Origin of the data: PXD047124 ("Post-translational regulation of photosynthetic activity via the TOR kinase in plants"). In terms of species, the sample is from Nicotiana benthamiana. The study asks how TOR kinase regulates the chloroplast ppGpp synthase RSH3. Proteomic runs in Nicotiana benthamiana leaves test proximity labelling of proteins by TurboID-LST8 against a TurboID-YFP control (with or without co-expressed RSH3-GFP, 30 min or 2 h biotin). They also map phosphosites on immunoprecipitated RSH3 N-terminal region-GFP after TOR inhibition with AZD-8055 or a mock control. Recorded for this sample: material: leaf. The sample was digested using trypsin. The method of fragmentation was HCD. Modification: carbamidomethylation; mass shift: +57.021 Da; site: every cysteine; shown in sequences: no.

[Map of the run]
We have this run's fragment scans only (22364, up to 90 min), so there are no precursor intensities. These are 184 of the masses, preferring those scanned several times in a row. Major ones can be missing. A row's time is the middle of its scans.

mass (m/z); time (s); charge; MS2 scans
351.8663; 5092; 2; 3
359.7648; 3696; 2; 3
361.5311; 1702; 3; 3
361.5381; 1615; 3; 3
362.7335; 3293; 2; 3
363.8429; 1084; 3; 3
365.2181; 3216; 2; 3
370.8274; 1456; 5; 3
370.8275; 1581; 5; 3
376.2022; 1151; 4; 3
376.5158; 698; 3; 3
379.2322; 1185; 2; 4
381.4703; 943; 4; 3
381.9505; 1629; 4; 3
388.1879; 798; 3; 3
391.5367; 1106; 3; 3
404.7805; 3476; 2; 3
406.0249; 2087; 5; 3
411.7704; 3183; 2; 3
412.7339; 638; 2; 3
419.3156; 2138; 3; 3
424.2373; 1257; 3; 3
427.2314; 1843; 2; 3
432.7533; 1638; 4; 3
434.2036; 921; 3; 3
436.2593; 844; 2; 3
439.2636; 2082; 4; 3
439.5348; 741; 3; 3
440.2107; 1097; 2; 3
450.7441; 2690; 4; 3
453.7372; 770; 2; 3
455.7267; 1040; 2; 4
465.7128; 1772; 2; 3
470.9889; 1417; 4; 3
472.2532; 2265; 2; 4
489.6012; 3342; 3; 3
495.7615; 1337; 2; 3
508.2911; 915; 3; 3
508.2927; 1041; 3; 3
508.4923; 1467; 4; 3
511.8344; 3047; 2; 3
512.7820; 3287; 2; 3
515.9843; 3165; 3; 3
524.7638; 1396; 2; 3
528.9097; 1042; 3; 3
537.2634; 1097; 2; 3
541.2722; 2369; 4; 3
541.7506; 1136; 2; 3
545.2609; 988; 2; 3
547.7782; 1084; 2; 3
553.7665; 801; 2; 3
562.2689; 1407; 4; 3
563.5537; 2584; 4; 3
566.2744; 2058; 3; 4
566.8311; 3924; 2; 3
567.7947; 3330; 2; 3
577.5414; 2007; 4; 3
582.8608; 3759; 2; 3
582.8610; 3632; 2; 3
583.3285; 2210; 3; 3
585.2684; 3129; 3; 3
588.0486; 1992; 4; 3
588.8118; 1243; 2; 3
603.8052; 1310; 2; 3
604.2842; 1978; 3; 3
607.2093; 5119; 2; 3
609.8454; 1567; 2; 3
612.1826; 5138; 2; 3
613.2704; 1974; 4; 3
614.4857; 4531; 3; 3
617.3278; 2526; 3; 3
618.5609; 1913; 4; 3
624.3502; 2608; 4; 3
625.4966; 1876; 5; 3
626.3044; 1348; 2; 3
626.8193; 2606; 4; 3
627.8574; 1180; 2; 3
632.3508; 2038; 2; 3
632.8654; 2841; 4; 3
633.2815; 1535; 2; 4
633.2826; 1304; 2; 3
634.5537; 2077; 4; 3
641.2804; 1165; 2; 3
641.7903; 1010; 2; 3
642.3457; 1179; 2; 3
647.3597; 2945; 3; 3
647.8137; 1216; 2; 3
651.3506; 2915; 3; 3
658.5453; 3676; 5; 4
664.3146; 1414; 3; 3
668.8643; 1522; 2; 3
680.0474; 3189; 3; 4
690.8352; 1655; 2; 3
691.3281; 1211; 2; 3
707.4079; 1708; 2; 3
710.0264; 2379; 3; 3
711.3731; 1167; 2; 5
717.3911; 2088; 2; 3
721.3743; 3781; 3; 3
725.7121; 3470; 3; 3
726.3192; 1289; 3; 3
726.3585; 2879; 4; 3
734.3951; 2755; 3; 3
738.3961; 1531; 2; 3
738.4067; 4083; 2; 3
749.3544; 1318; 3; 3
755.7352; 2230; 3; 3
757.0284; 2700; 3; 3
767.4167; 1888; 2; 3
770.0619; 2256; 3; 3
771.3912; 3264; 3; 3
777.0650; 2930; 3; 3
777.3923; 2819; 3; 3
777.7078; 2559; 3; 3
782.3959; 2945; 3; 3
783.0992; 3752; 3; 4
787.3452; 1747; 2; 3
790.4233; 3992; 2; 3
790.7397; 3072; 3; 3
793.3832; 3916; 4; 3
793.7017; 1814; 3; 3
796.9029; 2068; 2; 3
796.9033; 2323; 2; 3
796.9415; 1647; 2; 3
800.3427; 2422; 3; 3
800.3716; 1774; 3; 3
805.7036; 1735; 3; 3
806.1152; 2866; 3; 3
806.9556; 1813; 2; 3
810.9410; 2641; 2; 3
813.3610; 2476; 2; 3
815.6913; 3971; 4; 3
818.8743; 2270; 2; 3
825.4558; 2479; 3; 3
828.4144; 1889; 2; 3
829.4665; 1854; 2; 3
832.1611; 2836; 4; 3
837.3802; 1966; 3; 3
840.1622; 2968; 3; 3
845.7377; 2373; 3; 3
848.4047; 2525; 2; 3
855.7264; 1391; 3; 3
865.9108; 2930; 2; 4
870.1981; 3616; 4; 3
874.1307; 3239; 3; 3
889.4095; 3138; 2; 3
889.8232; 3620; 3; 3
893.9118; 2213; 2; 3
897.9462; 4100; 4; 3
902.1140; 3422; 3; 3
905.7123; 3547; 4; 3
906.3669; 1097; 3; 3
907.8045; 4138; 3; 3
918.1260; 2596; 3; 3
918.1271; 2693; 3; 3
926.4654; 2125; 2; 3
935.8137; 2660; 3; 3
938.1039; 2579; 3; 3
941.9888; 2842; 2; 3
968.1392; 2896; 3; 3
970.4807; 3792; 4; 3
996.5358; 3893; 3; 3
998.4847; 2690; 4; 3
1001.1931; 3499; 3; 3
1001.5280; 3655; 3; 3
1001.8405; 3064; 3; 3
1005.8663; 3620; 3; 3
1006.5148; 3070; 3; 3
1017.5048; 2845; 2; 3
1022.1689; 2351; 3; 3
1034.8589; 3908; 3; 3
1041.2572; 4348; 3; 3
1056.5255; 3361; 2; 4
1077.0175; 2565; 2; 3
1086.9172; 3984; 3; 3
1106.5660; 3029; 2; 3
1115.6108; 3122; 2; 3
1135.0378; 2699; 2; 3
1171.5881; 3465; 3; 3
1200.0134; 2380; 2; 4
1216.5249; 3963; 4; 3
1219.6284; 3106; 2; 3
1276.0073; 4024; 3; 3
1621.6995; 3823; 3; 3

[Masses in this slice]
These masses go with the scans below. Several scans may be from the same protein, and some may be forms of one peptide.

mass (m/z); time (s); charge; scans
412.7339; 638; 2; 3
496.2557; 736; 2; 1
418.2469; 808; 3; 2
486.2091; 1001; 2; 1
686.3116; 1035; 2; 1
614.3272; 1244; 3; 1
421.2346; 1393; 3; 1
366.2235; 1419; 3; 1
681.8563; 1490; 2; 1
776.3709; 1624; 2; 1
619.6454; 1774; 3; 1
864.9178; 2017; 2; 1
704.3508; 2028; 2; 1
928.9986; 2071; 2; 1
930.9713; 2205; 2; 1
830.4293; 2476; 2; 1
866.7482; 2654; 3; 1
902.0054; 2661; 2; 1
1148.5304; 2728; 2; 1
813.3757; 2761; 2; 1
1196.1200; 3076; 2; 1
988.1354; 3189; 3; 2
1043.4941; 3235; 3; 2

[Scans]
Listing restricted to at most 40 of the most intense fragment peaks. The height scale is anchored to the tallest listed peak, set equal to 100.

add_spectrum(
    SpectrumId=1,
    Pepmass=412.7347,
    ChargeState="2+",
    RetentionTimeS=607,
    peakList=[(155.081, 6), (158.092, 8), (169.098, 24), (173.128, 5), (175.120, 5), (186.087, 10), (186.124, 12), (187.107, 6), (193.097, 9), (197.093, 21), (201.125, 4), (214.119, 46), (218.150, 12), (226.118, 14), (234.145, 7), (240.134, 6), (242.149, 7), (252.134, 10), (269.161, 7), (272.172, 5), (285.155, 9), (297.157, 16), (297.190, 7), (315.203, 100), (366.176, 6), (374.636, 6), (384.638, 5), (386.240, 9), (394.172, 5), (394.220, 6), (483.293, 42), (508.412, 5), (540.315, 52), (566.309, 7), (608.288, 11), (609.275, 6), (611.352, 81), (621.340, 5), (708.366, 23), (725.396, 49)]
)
Labelled peaks: 218.150 (y(2)) | 315.203 (y(3)) | 386.240 (y(4)) | 483.293 (y(5)) | 242.149 (y(5)(2+)) | 540.315 (y(6)) | 611.352 (y(7)) | 725.396 (y(8)) | 214.119 (b(2)) | 285.155 (b(3)) | 201.125 (y(2)-17) | 297.190 (y(3)-18) | 708.366 (y(8)-17) | 197.093 (b(2)-17) | 186.124 (a(2)) | 155.081 (internal GP) | 158.092 (internal NA-28) | 169.098 (internal PA) | 186.087 (internal NA) | 226.118 (internal AGP) | 240.134 (internal APA) | 297.157 (internal AGPA)
Rank 1: VNAGPAPAK
Match confidence: almost certain

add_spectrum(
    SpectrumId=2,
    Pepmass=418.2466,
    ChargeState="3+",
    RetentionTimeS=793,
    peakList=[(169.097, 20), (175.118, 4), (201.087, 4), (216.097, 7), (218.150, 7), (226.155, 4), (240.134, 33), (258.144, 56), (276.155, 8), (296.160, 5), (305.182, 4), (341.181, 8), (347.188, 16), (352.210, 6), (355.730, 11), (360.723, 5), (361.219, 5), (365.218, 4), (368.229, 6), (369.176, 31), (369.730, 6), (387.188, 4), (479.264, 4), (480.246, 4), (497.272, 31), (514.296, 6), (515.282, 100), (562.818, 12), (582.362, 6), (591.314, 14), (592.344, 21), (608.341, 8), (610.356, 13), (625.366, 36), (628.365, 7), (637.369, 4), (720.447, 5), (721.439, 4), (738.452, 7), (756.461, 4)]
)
Labelled peaks: 625.366 (y(5)) | 738.452 (y(6)) | 369.730 (y(6)(2+)) | 515.282 (b(5)) | 628.365 (b(6)) | 497.272 (b(9)(2+)) | 608.341 (y(5)-17) | 360.723 (y(6)-18(2+)) | 361.219 (y(6)-17(2+)) | 610.356 (b(6)-18) | 479.264 (internal LHEV)
Rank 1: SNVTILHEVLK
Match confidence: less likely

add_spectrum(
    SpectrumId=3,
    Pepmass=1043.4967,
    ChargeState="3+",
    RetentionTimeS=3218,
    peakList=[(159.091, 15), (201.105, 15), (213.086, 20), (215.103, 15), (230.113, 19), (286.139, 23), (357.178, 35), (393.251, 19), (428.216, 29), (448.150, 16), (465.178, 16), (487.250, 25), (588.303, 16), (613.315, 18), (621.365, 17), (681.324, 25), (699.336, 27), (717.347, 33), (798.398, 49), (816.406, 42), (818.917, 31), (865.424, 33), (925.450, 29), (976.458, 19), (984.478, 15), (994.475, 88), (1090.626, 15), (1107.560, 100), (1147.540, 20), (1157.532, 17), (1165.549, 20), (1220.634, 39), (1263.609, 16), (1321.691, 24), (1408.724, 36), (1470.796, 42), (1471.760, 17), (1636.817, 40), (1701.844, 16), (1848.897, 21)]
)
Labelled peaks: 393.251 (y(3)) | 621.365 (y(5)) | 865.424 (y(7)) | 994.475 (y(8)) | 1107.560 (y(9)) | 1220.634 (y(10)) | 1321.691 (y(11)) | 1408.724 (y(12)) | 1636.817 (y(14)) | 818.917 (y(14)(2+)) | 1848.897 (y(16)) | 487.250 (b(5)) | 588.303 (b(6)) | 717.347 (b(7)) | 816.406 (b(8)) | 1165.549 (b(10)) | 976.458 (y(8)-18) | 699.336 (b(7)-18) | 798.398 (b(8)-18) | 984.478 (b(9)-18) | 1147.540 (b(10)-18) | 213.086 (internal DP) | 215.103 (internal DV) | 230.113 (internal TQ) | 465.178 (internal WYD) | 159.091 (imm W)
Rank 1: SVTQATEVWYDPDPMSTLIEEDVEFVK
Match confidence: almost certain

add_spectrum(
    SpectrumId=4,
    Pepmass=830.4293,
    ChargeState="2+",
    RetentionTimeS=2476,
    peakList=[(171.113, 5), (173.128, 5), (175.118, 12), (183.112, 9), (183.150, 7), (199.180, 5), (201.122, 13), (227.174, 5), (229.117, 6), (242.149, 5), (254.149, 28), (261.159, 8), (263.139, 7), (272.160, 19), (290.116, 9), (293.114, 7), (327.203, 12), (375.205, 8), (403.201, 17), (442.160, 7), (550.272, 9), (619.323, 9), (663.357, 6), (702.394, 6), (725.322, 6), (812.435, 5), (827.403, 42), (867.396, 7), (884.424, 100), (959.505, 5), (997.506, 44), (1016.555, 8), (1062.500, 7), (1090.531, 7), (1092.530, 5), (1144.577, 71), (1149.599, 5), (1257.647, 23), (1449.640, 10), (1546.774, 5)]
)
Labelled peaks: 175.118 (y(1)) | 827.403 (y(6)) | 884.424 (y(7)) | 997.506 (y(8)) | 1144.577 (y(9)) | 1257.647 (y(10)) | 1546.774 (y(13)) | 201.122 (b(2)) | 272.160 (b(3)) | 403.201 (b(4)) | 663.357 (b(6)) | 867.396 (y(7)-17) | 183.112 (b(2)-18) | 254.149 (b(3)-18) | 173.128 (a(2)) | 375.205 (a(4)) | 171.113 (internal LG) | 261.159 (internal IF) | 290.116 (internal SAM)
Rank 1: LSAMIFLGPTYYQR
Match confidence: almost certain

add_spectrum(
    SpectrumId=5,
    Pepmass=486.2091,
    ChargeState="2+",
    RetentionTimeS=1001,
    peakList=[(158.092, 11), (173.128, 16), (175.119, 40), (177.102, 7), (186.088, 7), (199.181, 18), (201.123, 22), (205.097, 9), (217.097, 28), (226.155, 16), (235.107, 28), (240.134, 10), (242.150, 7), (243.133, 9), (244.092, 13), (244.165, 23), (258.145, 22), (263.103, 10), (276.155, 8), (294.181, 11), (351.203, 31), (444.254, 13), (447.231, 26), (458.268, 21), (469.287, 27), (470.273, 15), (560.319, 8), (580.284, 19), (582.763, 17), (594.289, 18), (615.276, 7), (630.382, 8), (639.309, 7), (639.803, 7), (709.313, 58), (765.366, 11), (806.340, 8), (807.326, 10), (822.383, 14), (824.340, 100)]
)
Labelled peaks: 294.181 (y(2)) | 351.203 (y(3)) | 594.289 (y(5)) | 709.313 (y(6)) | 824.340 (y(7)) | 263.103 (b(2)) | 235.107 (a(2))
Rank 1: FDDNEGFK
Match confidence: almost certain

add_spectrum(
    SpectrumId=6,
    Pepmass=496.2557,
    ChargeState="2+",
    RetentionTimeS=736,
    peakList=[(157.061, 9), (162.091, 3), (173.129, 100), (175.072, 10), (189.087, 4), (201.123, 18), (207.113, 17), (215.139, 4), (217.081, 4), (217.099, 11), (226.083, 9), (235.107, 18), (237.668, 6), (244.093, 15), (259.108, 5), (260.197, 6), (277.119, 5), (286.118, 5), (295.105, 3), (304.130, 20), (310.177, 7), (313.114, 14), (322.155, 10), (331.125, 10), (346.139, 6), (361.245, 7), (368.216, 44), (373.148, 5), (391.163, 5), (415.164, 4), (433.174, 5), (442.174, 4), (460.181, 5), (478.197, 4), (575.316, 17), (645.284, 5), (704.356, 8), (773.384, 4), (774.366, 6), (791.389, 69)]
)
Labelled peaks: 260.197 (y(2)) | 575.316 (y(5)) | 704.356 (y(6)) | 791.389 (y(7)) | 201.123 (b(2)) | 773.384 (y(7)-18) | 774.366 (y(7)-17) | 173.129 (a(2)) | 189.087 (internal SE-28) | 217.081 (internal SE) | 313.114 (internal ESN-18) | 331.125 (internal ESN)
Rank 1: SLSESNNLK
Match confidence: almost certain

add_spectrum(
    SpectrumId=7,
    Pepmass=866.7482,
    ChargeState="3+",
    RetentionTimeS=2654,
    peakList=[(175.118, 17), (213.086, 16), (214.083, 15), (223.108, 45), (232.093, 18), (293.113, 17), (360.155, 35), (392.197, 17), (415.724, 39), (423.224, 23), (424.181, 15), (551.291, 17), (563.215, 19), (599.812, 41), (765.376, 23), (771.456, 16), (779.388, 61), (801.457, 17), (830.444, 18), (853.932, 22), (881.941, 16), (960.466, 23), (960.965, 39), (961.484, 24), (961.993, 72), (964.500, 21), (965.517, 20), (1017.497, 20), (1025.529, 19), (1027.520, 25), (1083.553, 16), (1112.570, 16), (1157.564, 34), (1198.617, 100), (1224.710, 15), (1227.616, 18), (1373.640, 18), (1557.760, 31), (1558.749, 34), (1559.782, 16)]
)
Labelled peaks: 175.118 (y(1)) | 771.456 (y(6)) | 1224.710 (y(10)) | 961.993 (y(16)(2+)) | 1027.520 (y(17)(2+)) | 223.108 (a(2))
Rank 1: SYYEMPDEEIDPDKISPWLLR picked at isotope +2
Match confidence: more likely than not

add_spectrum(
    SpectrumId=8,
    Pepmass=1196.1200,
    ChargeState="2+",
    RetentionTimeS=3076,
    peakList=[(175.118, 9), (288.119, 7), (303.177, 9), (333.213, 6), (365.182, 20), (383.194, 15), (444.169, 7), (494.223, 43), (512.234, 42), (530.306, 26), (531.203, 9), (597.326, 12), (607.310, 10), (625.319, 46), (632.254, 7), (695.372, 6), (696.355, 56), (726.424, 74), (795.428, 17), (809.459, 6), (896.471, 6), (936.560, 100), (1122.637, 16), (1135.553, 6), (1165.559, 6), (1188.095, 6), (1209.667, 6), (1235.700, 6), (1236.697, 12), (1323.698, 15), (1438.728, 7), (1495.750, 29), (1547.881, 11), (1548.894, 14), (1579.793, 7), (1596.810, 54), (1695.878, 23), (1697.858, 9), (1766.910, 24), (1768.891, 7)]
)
Labelled peaks: 175.118 (y(1)) | 303.177 (y(2)) | 530.306 (y(4)) | 726.424 (y(6)) | 936.560 (y(8)) | 1122.637 (y(9)) | 1209.667 (y(10)) | 1323.698 (y(11)) | 1438.728 (y(12)) | 1495.750 (y(13)) | 1596.810 (y(14)) | 1695.878 (y(15)) | 1766.910 (y(16)) | 383.194 (b(4)) | 512.234 (b(5)) | 625.319 (b(6)) | 696.355 (b(7)) | 795.428 (b(8)) | 896.471 (b(9)) | 1579.793 (y(14)-17) | 365.182 (b(4)-18) | 494.223 (b(5)-18) | 607.310 (b(6)-18) | 597.326 (a(6)) | 288.119 (internal GTE)
Rank 1: (pyro)-QLGTEIAVTGDNSWPLPVNIQR
Match confidence: almost certain

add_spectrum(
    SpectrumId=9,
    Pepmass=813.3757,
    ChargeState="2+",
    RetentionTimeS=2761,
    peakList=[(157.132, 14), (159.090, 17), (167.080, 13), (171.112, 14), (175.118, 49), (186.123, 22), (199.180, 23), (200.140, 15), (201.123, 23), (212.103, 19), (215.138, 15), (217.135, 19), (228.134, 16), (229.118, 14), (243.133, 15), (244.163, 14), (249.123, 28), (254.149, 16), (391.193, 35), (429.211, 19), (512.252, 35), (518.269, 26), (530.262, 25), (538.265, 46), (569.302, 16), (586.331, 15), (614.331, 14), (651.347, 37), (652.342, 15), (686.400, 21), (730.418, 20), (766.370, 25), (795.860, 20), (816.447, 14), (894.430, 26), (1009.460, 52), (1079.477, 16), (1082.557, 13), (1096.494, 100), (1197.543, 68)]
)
Labelled peaks: 175.118 (y(1)) | 391.193 (y(3)) | 538.265 (y(4)) | 651.347 (y(5)) | 766.370 (y(6)) | 894.430 (y(7)) | 1009.460 (y(8)) | 1096.494 (y(9)) | 1197.543 (y(10)) | 429.211 (b(4)) | 530.262 (b(5)) | 1079.477 (y(9)-17) | 512.252 (b(5)-18) | 254.149 (a(3)) | 171.112 (internal GL) | 201.123 (internal DL-28) | 229.118 (internal DL) | 249.123 (internal FT)
Rank 1: (pyro)-QGLFTSDQDLFTDR
Match confidence: almost certain

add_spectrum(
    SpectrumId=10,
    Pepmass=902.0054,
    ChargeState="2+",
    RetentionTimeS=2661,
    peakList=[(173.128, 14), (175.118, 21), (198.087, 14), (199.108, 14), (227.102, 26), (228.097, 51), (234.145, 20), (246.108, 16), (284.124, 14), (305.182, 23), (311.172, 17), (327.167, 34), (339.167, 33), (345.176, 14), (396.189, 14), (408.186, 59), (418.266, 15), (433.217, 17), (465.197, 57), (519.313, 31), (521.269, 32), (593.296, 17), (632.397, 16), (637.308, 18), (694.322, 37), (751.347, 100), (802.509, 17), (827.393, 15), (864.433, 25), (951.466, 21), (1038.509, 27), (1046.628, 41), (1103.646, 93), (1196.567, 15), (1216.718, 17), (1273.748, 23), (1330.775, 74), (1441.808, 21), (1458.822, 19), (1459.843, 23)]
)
Labelled peaks: 234.145 (y(2)) | 305.182 (y(3)) | 418.266 (y(4)) | 519.313 (y(5)) | 632.397 (y(6)) | 802.509 (y(8)) | 1046.628 (y(10)) | 1103.646 (y(11)) | 1216.718 (y(12)) | 1273.748 (y(13)) | 1330.775 (y(14)) | 1458.822 (y(15)) | 246.108 (b(3)) | 345.176 (b(4)) | 1441.808 (y(15)-17) | 228.097 (b(3)-18) | 327.167 (b(4)-18)
Rank 1: GSTVQGGLGPFGLITLASK
Match confidence: almost certain

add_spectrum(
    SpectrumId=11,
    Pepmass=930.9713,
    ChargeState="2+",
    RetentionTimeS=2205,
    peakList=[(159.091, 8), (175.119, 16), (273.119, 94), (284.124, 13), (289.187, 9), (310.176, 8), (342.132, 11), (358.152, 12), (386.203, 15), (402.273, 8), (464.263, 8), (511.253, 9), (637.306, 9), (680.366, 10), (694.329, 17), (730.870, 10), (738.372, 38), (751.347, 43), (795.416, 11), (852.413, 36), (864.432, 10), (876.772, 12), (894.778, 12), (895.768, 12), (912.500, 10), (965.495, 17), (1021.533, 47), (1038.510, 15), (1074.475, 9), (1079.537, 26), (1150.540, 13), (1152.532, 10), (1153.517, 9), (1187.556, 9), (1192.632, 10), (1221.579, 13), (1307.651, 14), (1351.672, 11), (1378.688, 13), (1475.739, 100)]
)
Labelled peaks: 289.187 (y(3)) | 402.273 (y(4)) | 680.366 (y(6)) | 852.413 (y(8)) | 965.495 (y(9)) | 1079.537 (y(10)) | 1192.632 (y(11)) | 1307.651 (y(12)) | 1378.688 (y(13)) | 1475.739 (y(14)) | 738.372 (y(14)(2+)) | 273.119 (b(3)) | 386.203 (b(4)) | 284.124 (internal PAD) | 511.253 (internal PADLN)
Rank 1: SGQLPADLNIGDYDIAAK
Match confidence: almost certain

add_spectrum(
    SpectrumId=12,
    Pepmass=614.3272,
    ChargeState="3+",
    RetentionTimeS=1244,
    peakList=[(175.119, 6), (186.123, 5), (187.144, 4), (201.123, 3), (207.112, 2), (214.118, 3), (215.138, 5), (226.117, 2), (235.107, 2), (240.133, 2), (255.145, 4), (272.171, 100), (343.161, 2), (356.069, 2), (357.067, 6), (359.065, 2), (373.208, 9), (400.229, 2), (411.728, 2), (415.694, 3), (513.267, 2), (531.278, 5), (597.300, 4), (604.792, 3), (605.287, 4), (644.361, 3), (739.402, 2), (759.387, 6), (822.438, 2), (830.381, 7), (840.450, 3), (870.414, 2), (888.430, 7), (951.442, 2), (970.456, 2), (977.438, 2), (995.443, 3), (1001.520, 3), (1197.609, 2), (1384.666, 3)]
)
Labelled peaks: 373.208 (y(3)) | 531.278 (y(5)) | 644.361 (y(6)) | 759.387 (y(7)) | 888.430 (y(8)) | 1001.520 (y(9)) | 215.138 (b(2)) | 739.402 (b(7)) | 840.450 (b(8)) | 1197.609 (b(11)) | 513.267 (y(5)-18) | 870.414 (y(8)-18) | 822.438 (b(8)-18) | 411.728 (b(8)-18(2+)) | 187.144 (a(2))
Rank 1: LTNKPNATIEDIGTPEK
Match confidence: almost certain

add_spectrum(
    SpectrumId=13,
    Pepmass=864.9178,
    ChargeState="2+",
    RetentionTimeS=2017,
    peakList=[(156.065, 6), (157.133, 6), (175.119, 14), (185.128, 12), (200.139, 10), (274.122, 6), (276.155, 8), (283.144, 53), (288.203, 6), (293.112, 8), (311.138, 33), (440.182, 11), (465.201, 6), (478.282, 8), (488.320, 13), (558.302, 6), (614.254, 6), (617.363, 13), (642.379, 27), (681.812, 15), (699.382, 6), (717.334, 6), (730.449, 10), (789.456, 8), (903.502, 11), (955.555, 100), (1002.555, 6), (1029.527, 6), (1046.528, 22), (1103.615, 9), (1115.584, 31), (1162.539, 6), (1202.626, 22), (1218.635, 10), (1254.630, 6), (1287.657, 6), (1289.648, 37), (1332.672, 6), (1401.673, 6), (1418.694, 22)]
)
Labelled peaks: 175.119 (y(1)) | 288.203 (y(2)) | 488.320 (y(4)) | 617.363 (y(5)) | 730.449 (y(6)) | 955.555 (y(8)) | 478.282 (y(8)(2+)) | 1115.584 (y(9)) | 558.302 (y(9)(2+)) | 1202.626 (y(10)) | 1289.648 (y(11)) | 1418.694 (y(12)) | 311.138 (b(2)) | 440.182 (b(3)) | 614.254 (b(5)) | 1401.673 (y(12)-17) | 283.144 (a(2)) | 293.112 (internal YE)
Rank 1: FYESSCPQLESIIR
Match confidence: almost certain

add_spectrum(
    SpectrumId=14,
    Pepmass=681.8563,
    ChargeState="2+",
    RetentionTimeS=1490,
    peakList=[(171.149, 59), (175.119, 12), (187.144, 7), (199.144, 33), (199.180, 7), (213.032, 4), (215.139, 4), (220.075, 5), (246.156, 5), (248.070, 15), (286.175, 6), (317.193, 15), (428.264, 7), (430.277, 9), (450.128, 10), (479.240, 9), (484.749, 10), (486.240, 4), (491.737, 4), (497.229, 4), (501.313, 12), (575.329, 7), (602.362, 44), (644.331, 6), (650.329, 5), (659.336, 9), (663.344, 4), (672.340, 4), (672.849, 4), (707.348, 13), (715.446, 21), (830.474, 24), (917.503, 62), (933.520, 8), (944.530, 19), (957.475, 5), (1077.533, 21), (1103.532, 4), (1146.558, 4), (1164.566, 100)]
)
Labelled peaks: 175.119 (y(1)) | 246.156 (y(2)) | 317.193 (y(3)) | 430.277 (y(4)) | 501.313 (y(5)) | 602.362 (y(6)) | 715.446 (y(7)) | 830.474 (y(8)) | 917.503 (y(9)) | 1077.533 (y(10)) | 1164.566 (y(11)) | 199.144 (b(2)) | 286.175 (b(3)) | 1146.558 (y(11)-18) | 171.149 (a(2)) | 672.849 (precursor-18(2+)) | 187.144 (internal IT-28) | 215.139 (internal IT) | 220.075 (internal SC-28) | 248.070 (internal SC) | 450.128 (internal SCSD)
Rank 1: VVSCSDITAIAAR
Match confidence: almost certain

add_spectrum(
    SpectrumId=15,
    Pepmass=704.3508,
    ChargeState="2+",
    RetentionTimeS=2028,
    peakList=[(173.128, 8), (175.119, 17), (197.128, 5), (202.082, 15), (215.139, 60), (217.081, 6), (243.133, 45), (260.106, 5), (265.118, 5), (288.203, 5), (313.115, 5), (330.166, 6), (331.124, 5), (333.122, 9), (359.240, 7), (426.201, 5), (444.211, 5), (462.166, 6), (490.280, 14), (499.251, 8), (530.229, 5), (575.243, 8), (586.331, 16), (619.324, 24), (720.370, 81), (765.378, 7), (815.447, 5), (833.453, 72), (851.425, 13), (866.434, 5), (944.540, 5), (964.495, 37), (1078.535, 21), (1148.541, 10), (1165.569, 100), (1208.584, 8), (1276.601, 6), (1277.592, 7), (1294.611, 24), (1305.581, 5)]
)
Labelled peaks: 175.119 (y(1)) | 288.203 (y(2)) | 359.240 (y(3)) | 490.280 (y(4)) | 619.324 (y(5)) | 720.370 (y(6)) | 833.453 (y(7)) | 964.495 (y(8)) | 1078.535 (y(9)) | 1165.569 (y(10)) | 1294.611 (y(11)) | 243.133 (b(2)) | 330.166 (b(3)) | 444.211 (b(4)) | 815.447 (y(7)-18) | 1148.541 (y(10)-17) | 1276.601 (y(11)-18) | 1277.592 (y(11)-17) | 426.201 (b(4)-18) | 215.139 (a(2)) | 202.082 (internal SN) | 217.081 (internal ES) | 313.115 (internal ESN-18) | 331.124 (internal ESN) | 333.122 (internal SNM) | 462.166 (internal ESNM)
Rank 1: IESNMLTEMALR
Match confidence: almost certain

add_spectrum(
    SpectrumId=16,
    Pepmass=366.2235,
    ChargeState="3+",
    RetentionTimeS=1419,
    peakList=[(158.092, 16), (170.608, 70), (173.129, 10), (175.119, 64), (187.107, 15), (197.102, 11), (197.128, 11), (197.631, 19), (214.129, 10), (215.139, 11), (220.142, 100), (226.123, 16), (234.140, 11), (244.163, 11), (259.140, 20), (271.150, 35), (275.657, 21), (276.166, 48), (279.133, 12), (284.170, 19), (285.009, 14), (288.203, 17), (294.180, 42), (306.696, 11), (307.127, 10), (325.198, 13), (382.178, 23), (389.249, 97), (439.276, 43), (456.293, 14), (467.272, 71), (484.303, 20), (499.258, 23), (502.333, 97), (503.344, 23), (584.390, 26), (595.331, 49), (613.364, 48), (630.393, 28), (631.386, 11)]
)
Labelled peaks: 175.119 (y(1)) | 276.166 (y(2)) | 389.249 (y(3)) | 502.333 (y(4)) | 630.393 (y(5)) | 214.129 (b(2)) | 271.150 (b(3)) | 467.272 (b(5)) | 234.140 (b(5)(2+)) | 595.331 (b(6)) | 158.092 (y(1)-17) | 259.140 (y(2)-17) | 613.364 (y(5)-17) | 306.696 (y(5)-18(2+)) | 197.102 (b(2)-17) | 439.276 (a(5)) | 197.128 (internal PV) | 215.139 (internal LT)
Rank 1: GRGPVQILTR
Match confidence: almost certain

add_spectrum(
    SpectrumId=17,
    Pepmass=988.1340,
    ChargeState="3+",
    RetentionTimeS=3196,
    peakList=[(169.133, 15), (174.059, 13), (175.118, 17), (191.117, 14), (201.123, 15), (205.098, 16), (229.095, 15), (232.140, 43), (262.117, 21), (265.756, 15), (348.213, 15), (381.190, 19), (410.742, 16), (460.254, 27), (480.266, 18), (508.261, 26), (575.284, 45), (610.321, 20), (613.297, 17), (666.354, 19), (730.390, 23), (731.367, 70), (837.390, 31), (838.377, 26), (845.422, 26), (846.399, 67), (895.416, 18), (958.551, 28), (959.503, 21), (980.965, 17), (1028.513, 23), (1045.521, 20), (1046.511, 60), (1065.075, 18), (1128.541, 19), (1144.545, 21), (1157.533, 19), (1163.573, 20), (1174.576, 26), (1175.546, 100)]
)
Labelled peaks: 175.118 (y(1)) | 232.140 (y(2)) | 460.254 (y(4)) | 575.284 (y(5)) | 731.367 (y(7)) | 845.422 (y(8)) | 1045.521 (y(10)) | 205.098 (b(2)) | 262.117 (b(3)) | 508.261 (b(5)) | 1028.513 (y(10)-17) | 1144.545 (b(11)-17)
Rank 1: GFGFVTYSSSKEVNDAIDSLNGVDLDGR
Match confidence: highly likely

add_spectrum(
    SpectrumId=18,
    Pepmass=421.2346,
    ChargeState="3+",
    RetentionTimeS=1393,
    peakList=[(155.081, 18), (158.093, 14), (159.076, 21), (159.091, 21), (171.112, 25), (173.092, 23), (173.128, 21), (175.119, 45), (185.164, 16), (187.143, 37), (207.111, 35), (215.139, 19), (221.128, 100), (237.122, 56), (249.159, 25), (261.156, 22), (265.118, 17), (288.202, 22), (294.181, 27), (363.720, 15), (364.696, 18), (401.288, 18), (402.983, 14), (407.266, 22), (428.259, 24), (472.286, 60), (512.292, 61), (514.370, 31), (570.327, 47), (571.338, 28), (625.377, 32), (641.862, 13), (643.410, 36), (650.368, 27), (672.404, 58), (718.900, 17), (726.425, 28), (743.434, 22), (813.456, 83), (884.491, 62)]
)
Labelled peaks: 175.119 (y(1)) | 288.202 (y(2)) | 512.292 (y(4)) | 625.377 (y(5)) | 726.425 (y(6)) | 363.720 (y(6)(2+)) | 813.456 (y(7)) | 884.491 (y(8)) | 215.139 (b(2)) | 158.093 (y(1)-17) | 187.143 (a(2))
Rank 1: LTYASTLSHLR
Match confidence: almost certain

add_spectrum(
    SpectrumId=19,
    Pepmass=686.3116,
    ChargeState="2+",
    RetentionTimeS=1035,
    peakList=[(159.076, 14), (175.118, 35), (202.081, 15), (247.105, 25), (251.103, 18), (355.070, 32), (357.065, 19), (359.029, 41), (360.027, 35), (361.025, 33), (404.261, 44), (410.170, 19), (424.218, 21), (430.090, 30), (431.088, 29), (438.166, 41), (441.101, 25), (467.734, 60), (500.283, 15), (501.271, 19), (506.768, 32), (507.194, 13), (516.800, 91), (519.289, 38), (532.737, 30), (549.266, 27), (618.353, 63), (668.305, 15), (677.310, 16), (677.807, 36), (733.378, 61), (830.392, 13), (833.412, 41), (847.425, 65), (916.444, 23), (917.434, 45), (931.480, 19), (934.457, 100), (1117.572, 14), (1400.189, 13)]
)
Labelled peaks: 404.261 (y(3)) | 519.289 (y(4)) | 618.353 (y(5)) | 733.378 (y(6)) | 847.425 (y(7)) | 424.218 (y(7)(2+)) | 934.457 (y(8)) | 467.734 (y(8)(2+)) | 549.266 (y(9)(2+)) | 438.166 (b(3)) | 501.271 (y(4)-18) | 830.392 (y(7)-17) | 916.444 (y(8)-18) | 917.434 (y(8)-17) | 507.194 (b(4)-18) | 247.105 (a(2)) | 410.170 (a(3)) | 677.310 (precursor-18(2+)) | 677.807 (precursor-17(2+)) | 202.081 (internal SN) | 251.103 (internal YS)
Rank 1: (pyro)-QYYSNDVDRTK
Match confidence: almost certain

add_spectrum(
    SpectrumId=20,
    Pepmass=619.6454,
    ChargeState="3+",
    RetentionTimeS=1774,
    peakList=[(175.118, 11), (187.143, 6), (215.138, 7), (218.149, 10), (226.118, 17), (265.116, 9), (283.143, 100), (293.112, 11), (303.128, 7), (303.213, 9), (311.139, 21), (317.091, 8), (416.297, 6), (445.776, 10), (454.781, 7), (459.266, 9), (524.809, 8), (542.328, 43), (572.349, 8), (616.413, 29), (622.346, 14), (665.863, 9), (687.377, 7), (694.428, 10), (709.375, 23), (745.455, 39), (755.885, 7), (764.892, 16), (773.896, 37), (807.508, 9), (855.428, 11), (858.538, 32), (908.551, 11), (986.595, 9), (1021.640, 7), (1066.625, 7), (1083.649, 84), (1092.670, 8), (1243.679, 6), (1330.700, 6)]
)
Compared with scan 13, the neutral mass is about 128.09 Da heavier. Shared peaks include scan 13's b(2). Moved by the same mass: that scan's y(1) to 303.213 (y(2) here), y(2) to 416.297 (y(3) here), y(4) to 616.413 (y(5) here), y(5) to 745.455 (y(6) here), y(6) to 858.538 (y(7) here).
Labelled peaks: 303.213 (y(2)) | 416.297 (y(3)) | 616.413 (y(5)) | 745.455 (y(6)) | 858.538 (y(7)) | 986.595 (y(8)) | 1083.649 (y(9)) | 542.328 (y(9)(2+)) | 1243.679 (y(10)) | 622.346 (y(10)(2+)) | 1330.700 (y(11)) | 665.863 (y(11)(2+)) | 709.375 (y(12)(2+)) | 773.896 (y(13)(2+)) | 855.428 (y(14)(2+)) | 311.139 (b(2)) | 1066.625 (y(9)-17) | 764.892 (y(13)-18(2+)) | 283.143 (a(2)) | 226.118 (internal PQ) | 265.116 (internal YE-28) | 293.112 (internal YE)
Rank 1: FYESSCPQLESIIRK
Match confidence: almost certain

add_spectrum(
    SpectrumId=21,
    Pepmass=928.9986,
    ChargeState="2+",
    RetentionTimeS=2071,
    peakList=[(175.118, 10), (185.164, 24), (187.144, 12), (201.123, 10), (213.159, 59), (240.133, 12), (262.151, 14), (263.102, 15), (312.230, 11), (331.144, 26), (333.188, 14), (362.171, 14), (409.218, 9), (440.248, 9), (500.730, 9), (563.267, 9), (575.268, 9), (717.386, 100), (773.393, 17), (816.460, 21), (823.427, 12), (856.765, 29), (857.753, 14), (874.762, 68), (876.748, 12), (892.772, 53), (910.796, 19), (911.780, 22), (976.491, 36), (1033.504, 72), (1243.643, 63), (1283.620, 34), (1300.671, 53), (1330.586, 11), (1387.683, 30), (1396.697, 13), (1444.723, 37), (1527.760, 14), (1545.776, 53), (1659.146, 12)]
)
Labelled peaks: 175.118 (y(1)) | 262.151 (y(2)) | 333.188 (y(3)) | 717.386 (y(7)) | 816.460 (y(8)) | 976.491 (y(9)) | 1033.504 (y(10)) | 1243.643 (y(12)) | 1300.671 (y(13)) | 1387.683 (y(14)) | 1444.723 (y(15)) | 1545.776 (y(16)) | 773.393 (y(16)(2+)) | 213.159 (b(2)) | 312.230 (b(3)) | 1283.620 (y(13)-17) | 1527.760 (y(16)-18) | 185.164 (a(2)) | 201.123 (internal VT) | 331.144 (internal LGC)
Rank 1: VLVTGSGPLGCVPSSLASR
Match confidence: almost certain

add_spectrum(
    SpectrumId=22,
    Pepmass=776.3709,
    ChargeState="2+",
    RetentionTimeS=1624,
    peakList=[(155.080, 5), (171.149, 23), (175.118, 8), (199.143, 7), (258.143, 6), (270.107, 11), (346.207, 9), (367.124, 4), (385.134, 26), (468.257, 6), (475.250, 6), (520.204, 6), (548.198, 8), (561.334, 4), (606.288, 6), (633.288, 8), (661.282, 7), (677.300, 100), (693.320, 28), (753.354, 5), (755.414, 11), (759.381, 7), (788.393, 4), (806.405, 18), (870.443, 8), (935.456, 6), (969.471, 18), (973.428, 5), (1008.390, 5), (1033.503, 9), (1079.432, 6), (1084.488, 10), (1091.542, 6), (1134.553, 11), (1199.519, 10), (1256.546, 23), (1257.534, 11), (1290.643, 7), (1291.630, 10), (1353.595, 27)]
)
Labelled peaks: 346.207 (y(3)) | 475.250 (y(4)) | 606.288 (y(5)) | 693.320 (y(6)) | 806.405 (y(7)) | 969.471 (y(8)) | 1084.488 (y(9)) | 1199.519 (y(10)) | 1256.546 (y(11)) | 1353.595 (y(12)) | 677.300 (y(12)(2+)) | 199.143 (b(2)) | 258.143 (y(2)-17) | 788.393 (y(7)-18) | 171.149 (a(2)) | 155.080 (internal PG) | 270.107 (internal PGD) | 385.134 (internal PGDD) | 548.198 (internal PGDDY) | 661.282 (internal PGDDYL)
Rank 1: VVPGDDYLSMEAQK
Match confidence: almost certain

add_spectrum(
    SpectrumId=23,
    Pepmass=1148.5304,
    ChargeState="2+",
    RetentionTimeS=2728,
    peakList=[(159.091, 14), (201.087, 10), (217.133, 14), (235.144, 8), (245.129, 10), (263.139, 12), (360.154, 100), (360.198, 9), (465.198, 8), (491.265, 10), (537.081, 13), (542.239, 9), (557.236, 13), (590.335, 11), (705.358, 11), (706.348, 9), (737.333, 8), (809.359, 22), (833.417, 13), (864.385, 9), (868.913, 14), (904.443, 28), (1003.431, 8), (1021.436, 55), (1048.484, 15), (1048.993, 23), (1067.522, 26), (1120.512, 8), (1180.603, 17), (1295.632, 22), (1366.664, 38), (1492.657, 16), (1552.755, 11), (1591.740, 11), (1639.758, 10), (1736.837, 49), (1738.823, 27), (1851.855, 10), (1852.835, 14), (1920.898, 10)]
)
Labelled peaks: 491.265 (y(4)) | 590.335 (y(5)) | 705.358 (y(6)) | 833.417 (y(7)) | 904.443 (y(8)) | 1067.522 (y(9)) | 1180.603 (y(10)) | 1295.632 (y(11)) | 1366.664 (y(12)) | 1552.755 (y(13)) | 1639.758 (y(14)) | 1736.837 (y(15)) | 868.913 (y(15)(2+)) | 1851.855 (y(16)) | 1048.484 (y(18)(2+)) | 201.087 (b(2)) | 217.133 (internal PF-28) | 245.129 (internal PF) | 360.154 (internal PFD) | 557.236 (internal PSWAD) | 159.091 (imm W) | 1048.993 (y(18)(2+) isotope)
Rank 1: AEPFDPSWADLYAQDVCAIK
Match confidence: almost certain

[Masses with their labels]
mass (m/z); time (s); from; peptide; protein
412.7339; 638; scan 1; VNAGPAPAK; 29 kDa ribonucleoprotein B, chloroplastic (Q08937)
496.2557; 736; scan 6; SLSESNNLK; DNA-directed RNA polymerase subunit (A0A1U7WNT2)
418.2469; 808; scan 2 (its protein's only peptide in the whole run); SNVTILHEVLK (only a guess); Abscisic acid 8'-hydroxylase 2 (A0A1S4CDW6), if the peptide is right (rests on one peptide)
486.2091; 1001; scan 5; FDDNEGFK; DNA-directed RNA polymerase subunit (A0A1U7WNT2)
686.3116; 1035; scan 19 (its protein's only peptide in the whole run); (pyro)-QYYSNDVDRTK; 2-oxoglutarate dehydrogenase, mitochondrial (A0A1U7YGN8) (rests on one peptide)
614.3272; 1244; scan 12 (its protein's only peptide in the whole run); LTNKPNATIEDIGTPEK; PsbP domain-containing protein 6, chloroplastic (A0A1U7XY93) (rests on one peptide)
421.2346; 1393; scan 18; LTYASTLSHLR; DNA-directed RNA polymerase subunit beta (A0A1U7VTM5)
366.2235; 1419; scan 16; GRGPVQILTR; DNA-directed RNA polymerase subunit beta (A0A1U7VTM5)
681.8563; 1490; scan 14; VVSCSDITAIAAR; Peroxidase (A0A1U7XRM6)
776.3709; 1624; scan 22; VVPGDDYLSMEAQK; DNA-directed RNA polymerase subunit (A0A1U7WNT2)
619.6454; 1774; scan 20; FYESSCPQLESIIRK; Peroxidase (A0A1U7XRM6)
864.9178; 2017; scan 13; FYESSCPQLESIIR; Peroxidase (A0A1U7XRM6)
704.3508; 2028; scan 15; IESNMLTEMALR; DNA-directed RNA polymerase subunit (A0A1U7WNT2)
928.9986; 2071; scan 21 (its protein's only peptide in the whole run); VLVTGSGPLGCVPSSLASR; GDSL esterase/lipase LTL1-like (A0A1U7YIM1) (rests on one peptide)
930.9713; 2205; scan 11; SGQLPADLNIGDYDIAAK; U2 small nuclear ribonucleoprotein A' (A0A1U7XZ35)
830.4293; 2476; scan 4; LSAMIFLGPTYYQR; DNA-directed RNA polymerase subunit beta (A0A1U7VTM5)
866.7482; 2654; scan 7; SYYEMPDEEIDPDKISPWLLR picked at isotope +2 (uncertain); DNA-directed RNA polymerase subunit (A0A1U7WNT2), if the peptide is right
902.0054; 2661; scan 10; GSTVQGGLGPFGLITLASK; Beta-fructofuranosidase, insoluble isoenzyme 1-like (A0A1U7YXU6)
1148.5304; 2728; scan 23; AEPFDPSWADLYAQDVCAIK; Beta-fructofuranosidase, insoluble isoenzyme 1-like (A0A1U7YXU6)
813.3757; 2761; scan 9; (pyro)-QGLFTSDQDLFTDR; Peroxidase (A0A1U7XRM6)
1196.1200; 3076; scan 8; (pyro)-QLGTEIAVTGDNSWPLPVNIQR; DNA-directed RNA polymerase subunit (A0A1U7WNT2)
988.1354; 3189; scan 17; GFGFVTYSSSKEVNDAIDSLNGVDLDGR; 29 kDa ribonucleoprotein B, chloroplastic (Q08937)
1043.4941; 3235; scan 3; SVTQATEVWYDPDPMSTLIEEDVEFVK; DNA-directed RNA polymerase subunit (A0A1U7WNT2)

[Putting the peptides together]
- Scans 1 and 17: 2 peptides of 29 kDa ribonucleoprotein B, chloroplastic (Q08937, Nicotiana sylvestris). These scans cover residues 160-168 and 249-276 of its 291 residues.
- Scans 3, 5, 6, 8, 15 and 22: 6 peptides of DNA-directed RNA polymerase subunit (LOC104226138, A0A1U7WNT2, Nicotiana sylvestris). These scans cover residues 754-762, 960-981, 1018-1031, 1164-1190, 1282-1293 and 1311-1318 of its 1846 residues. Scan 7 may belong here too.
- Scans 4, 16 and 18: 3 peptides of DNA-directed RNA polymerase subunit beta (LOC104216839, A0A1U7VTM5, Nicotiana sylvestris). These scans cover residues 476-486, 1041-1054 and 1067-1076 of its 1191 residues.
- Scans 9, 13, 14 and 20: 4 peptides of Peroxidase (LOC104240419, A0A1U7XRM6, Nicotiana sylvestris). These scans cover residues 39-53, 128-140 and 269-282 of its 352 residues.
- Scans 10 and 23: 2 peptides of Beta-fructofuranosidase, insoluble isoenzyme 1-like (LOC104249284, A0A1U7YXU6, Nicotiana sylvestris). These scans cover residues 422-460 of its 580 residues.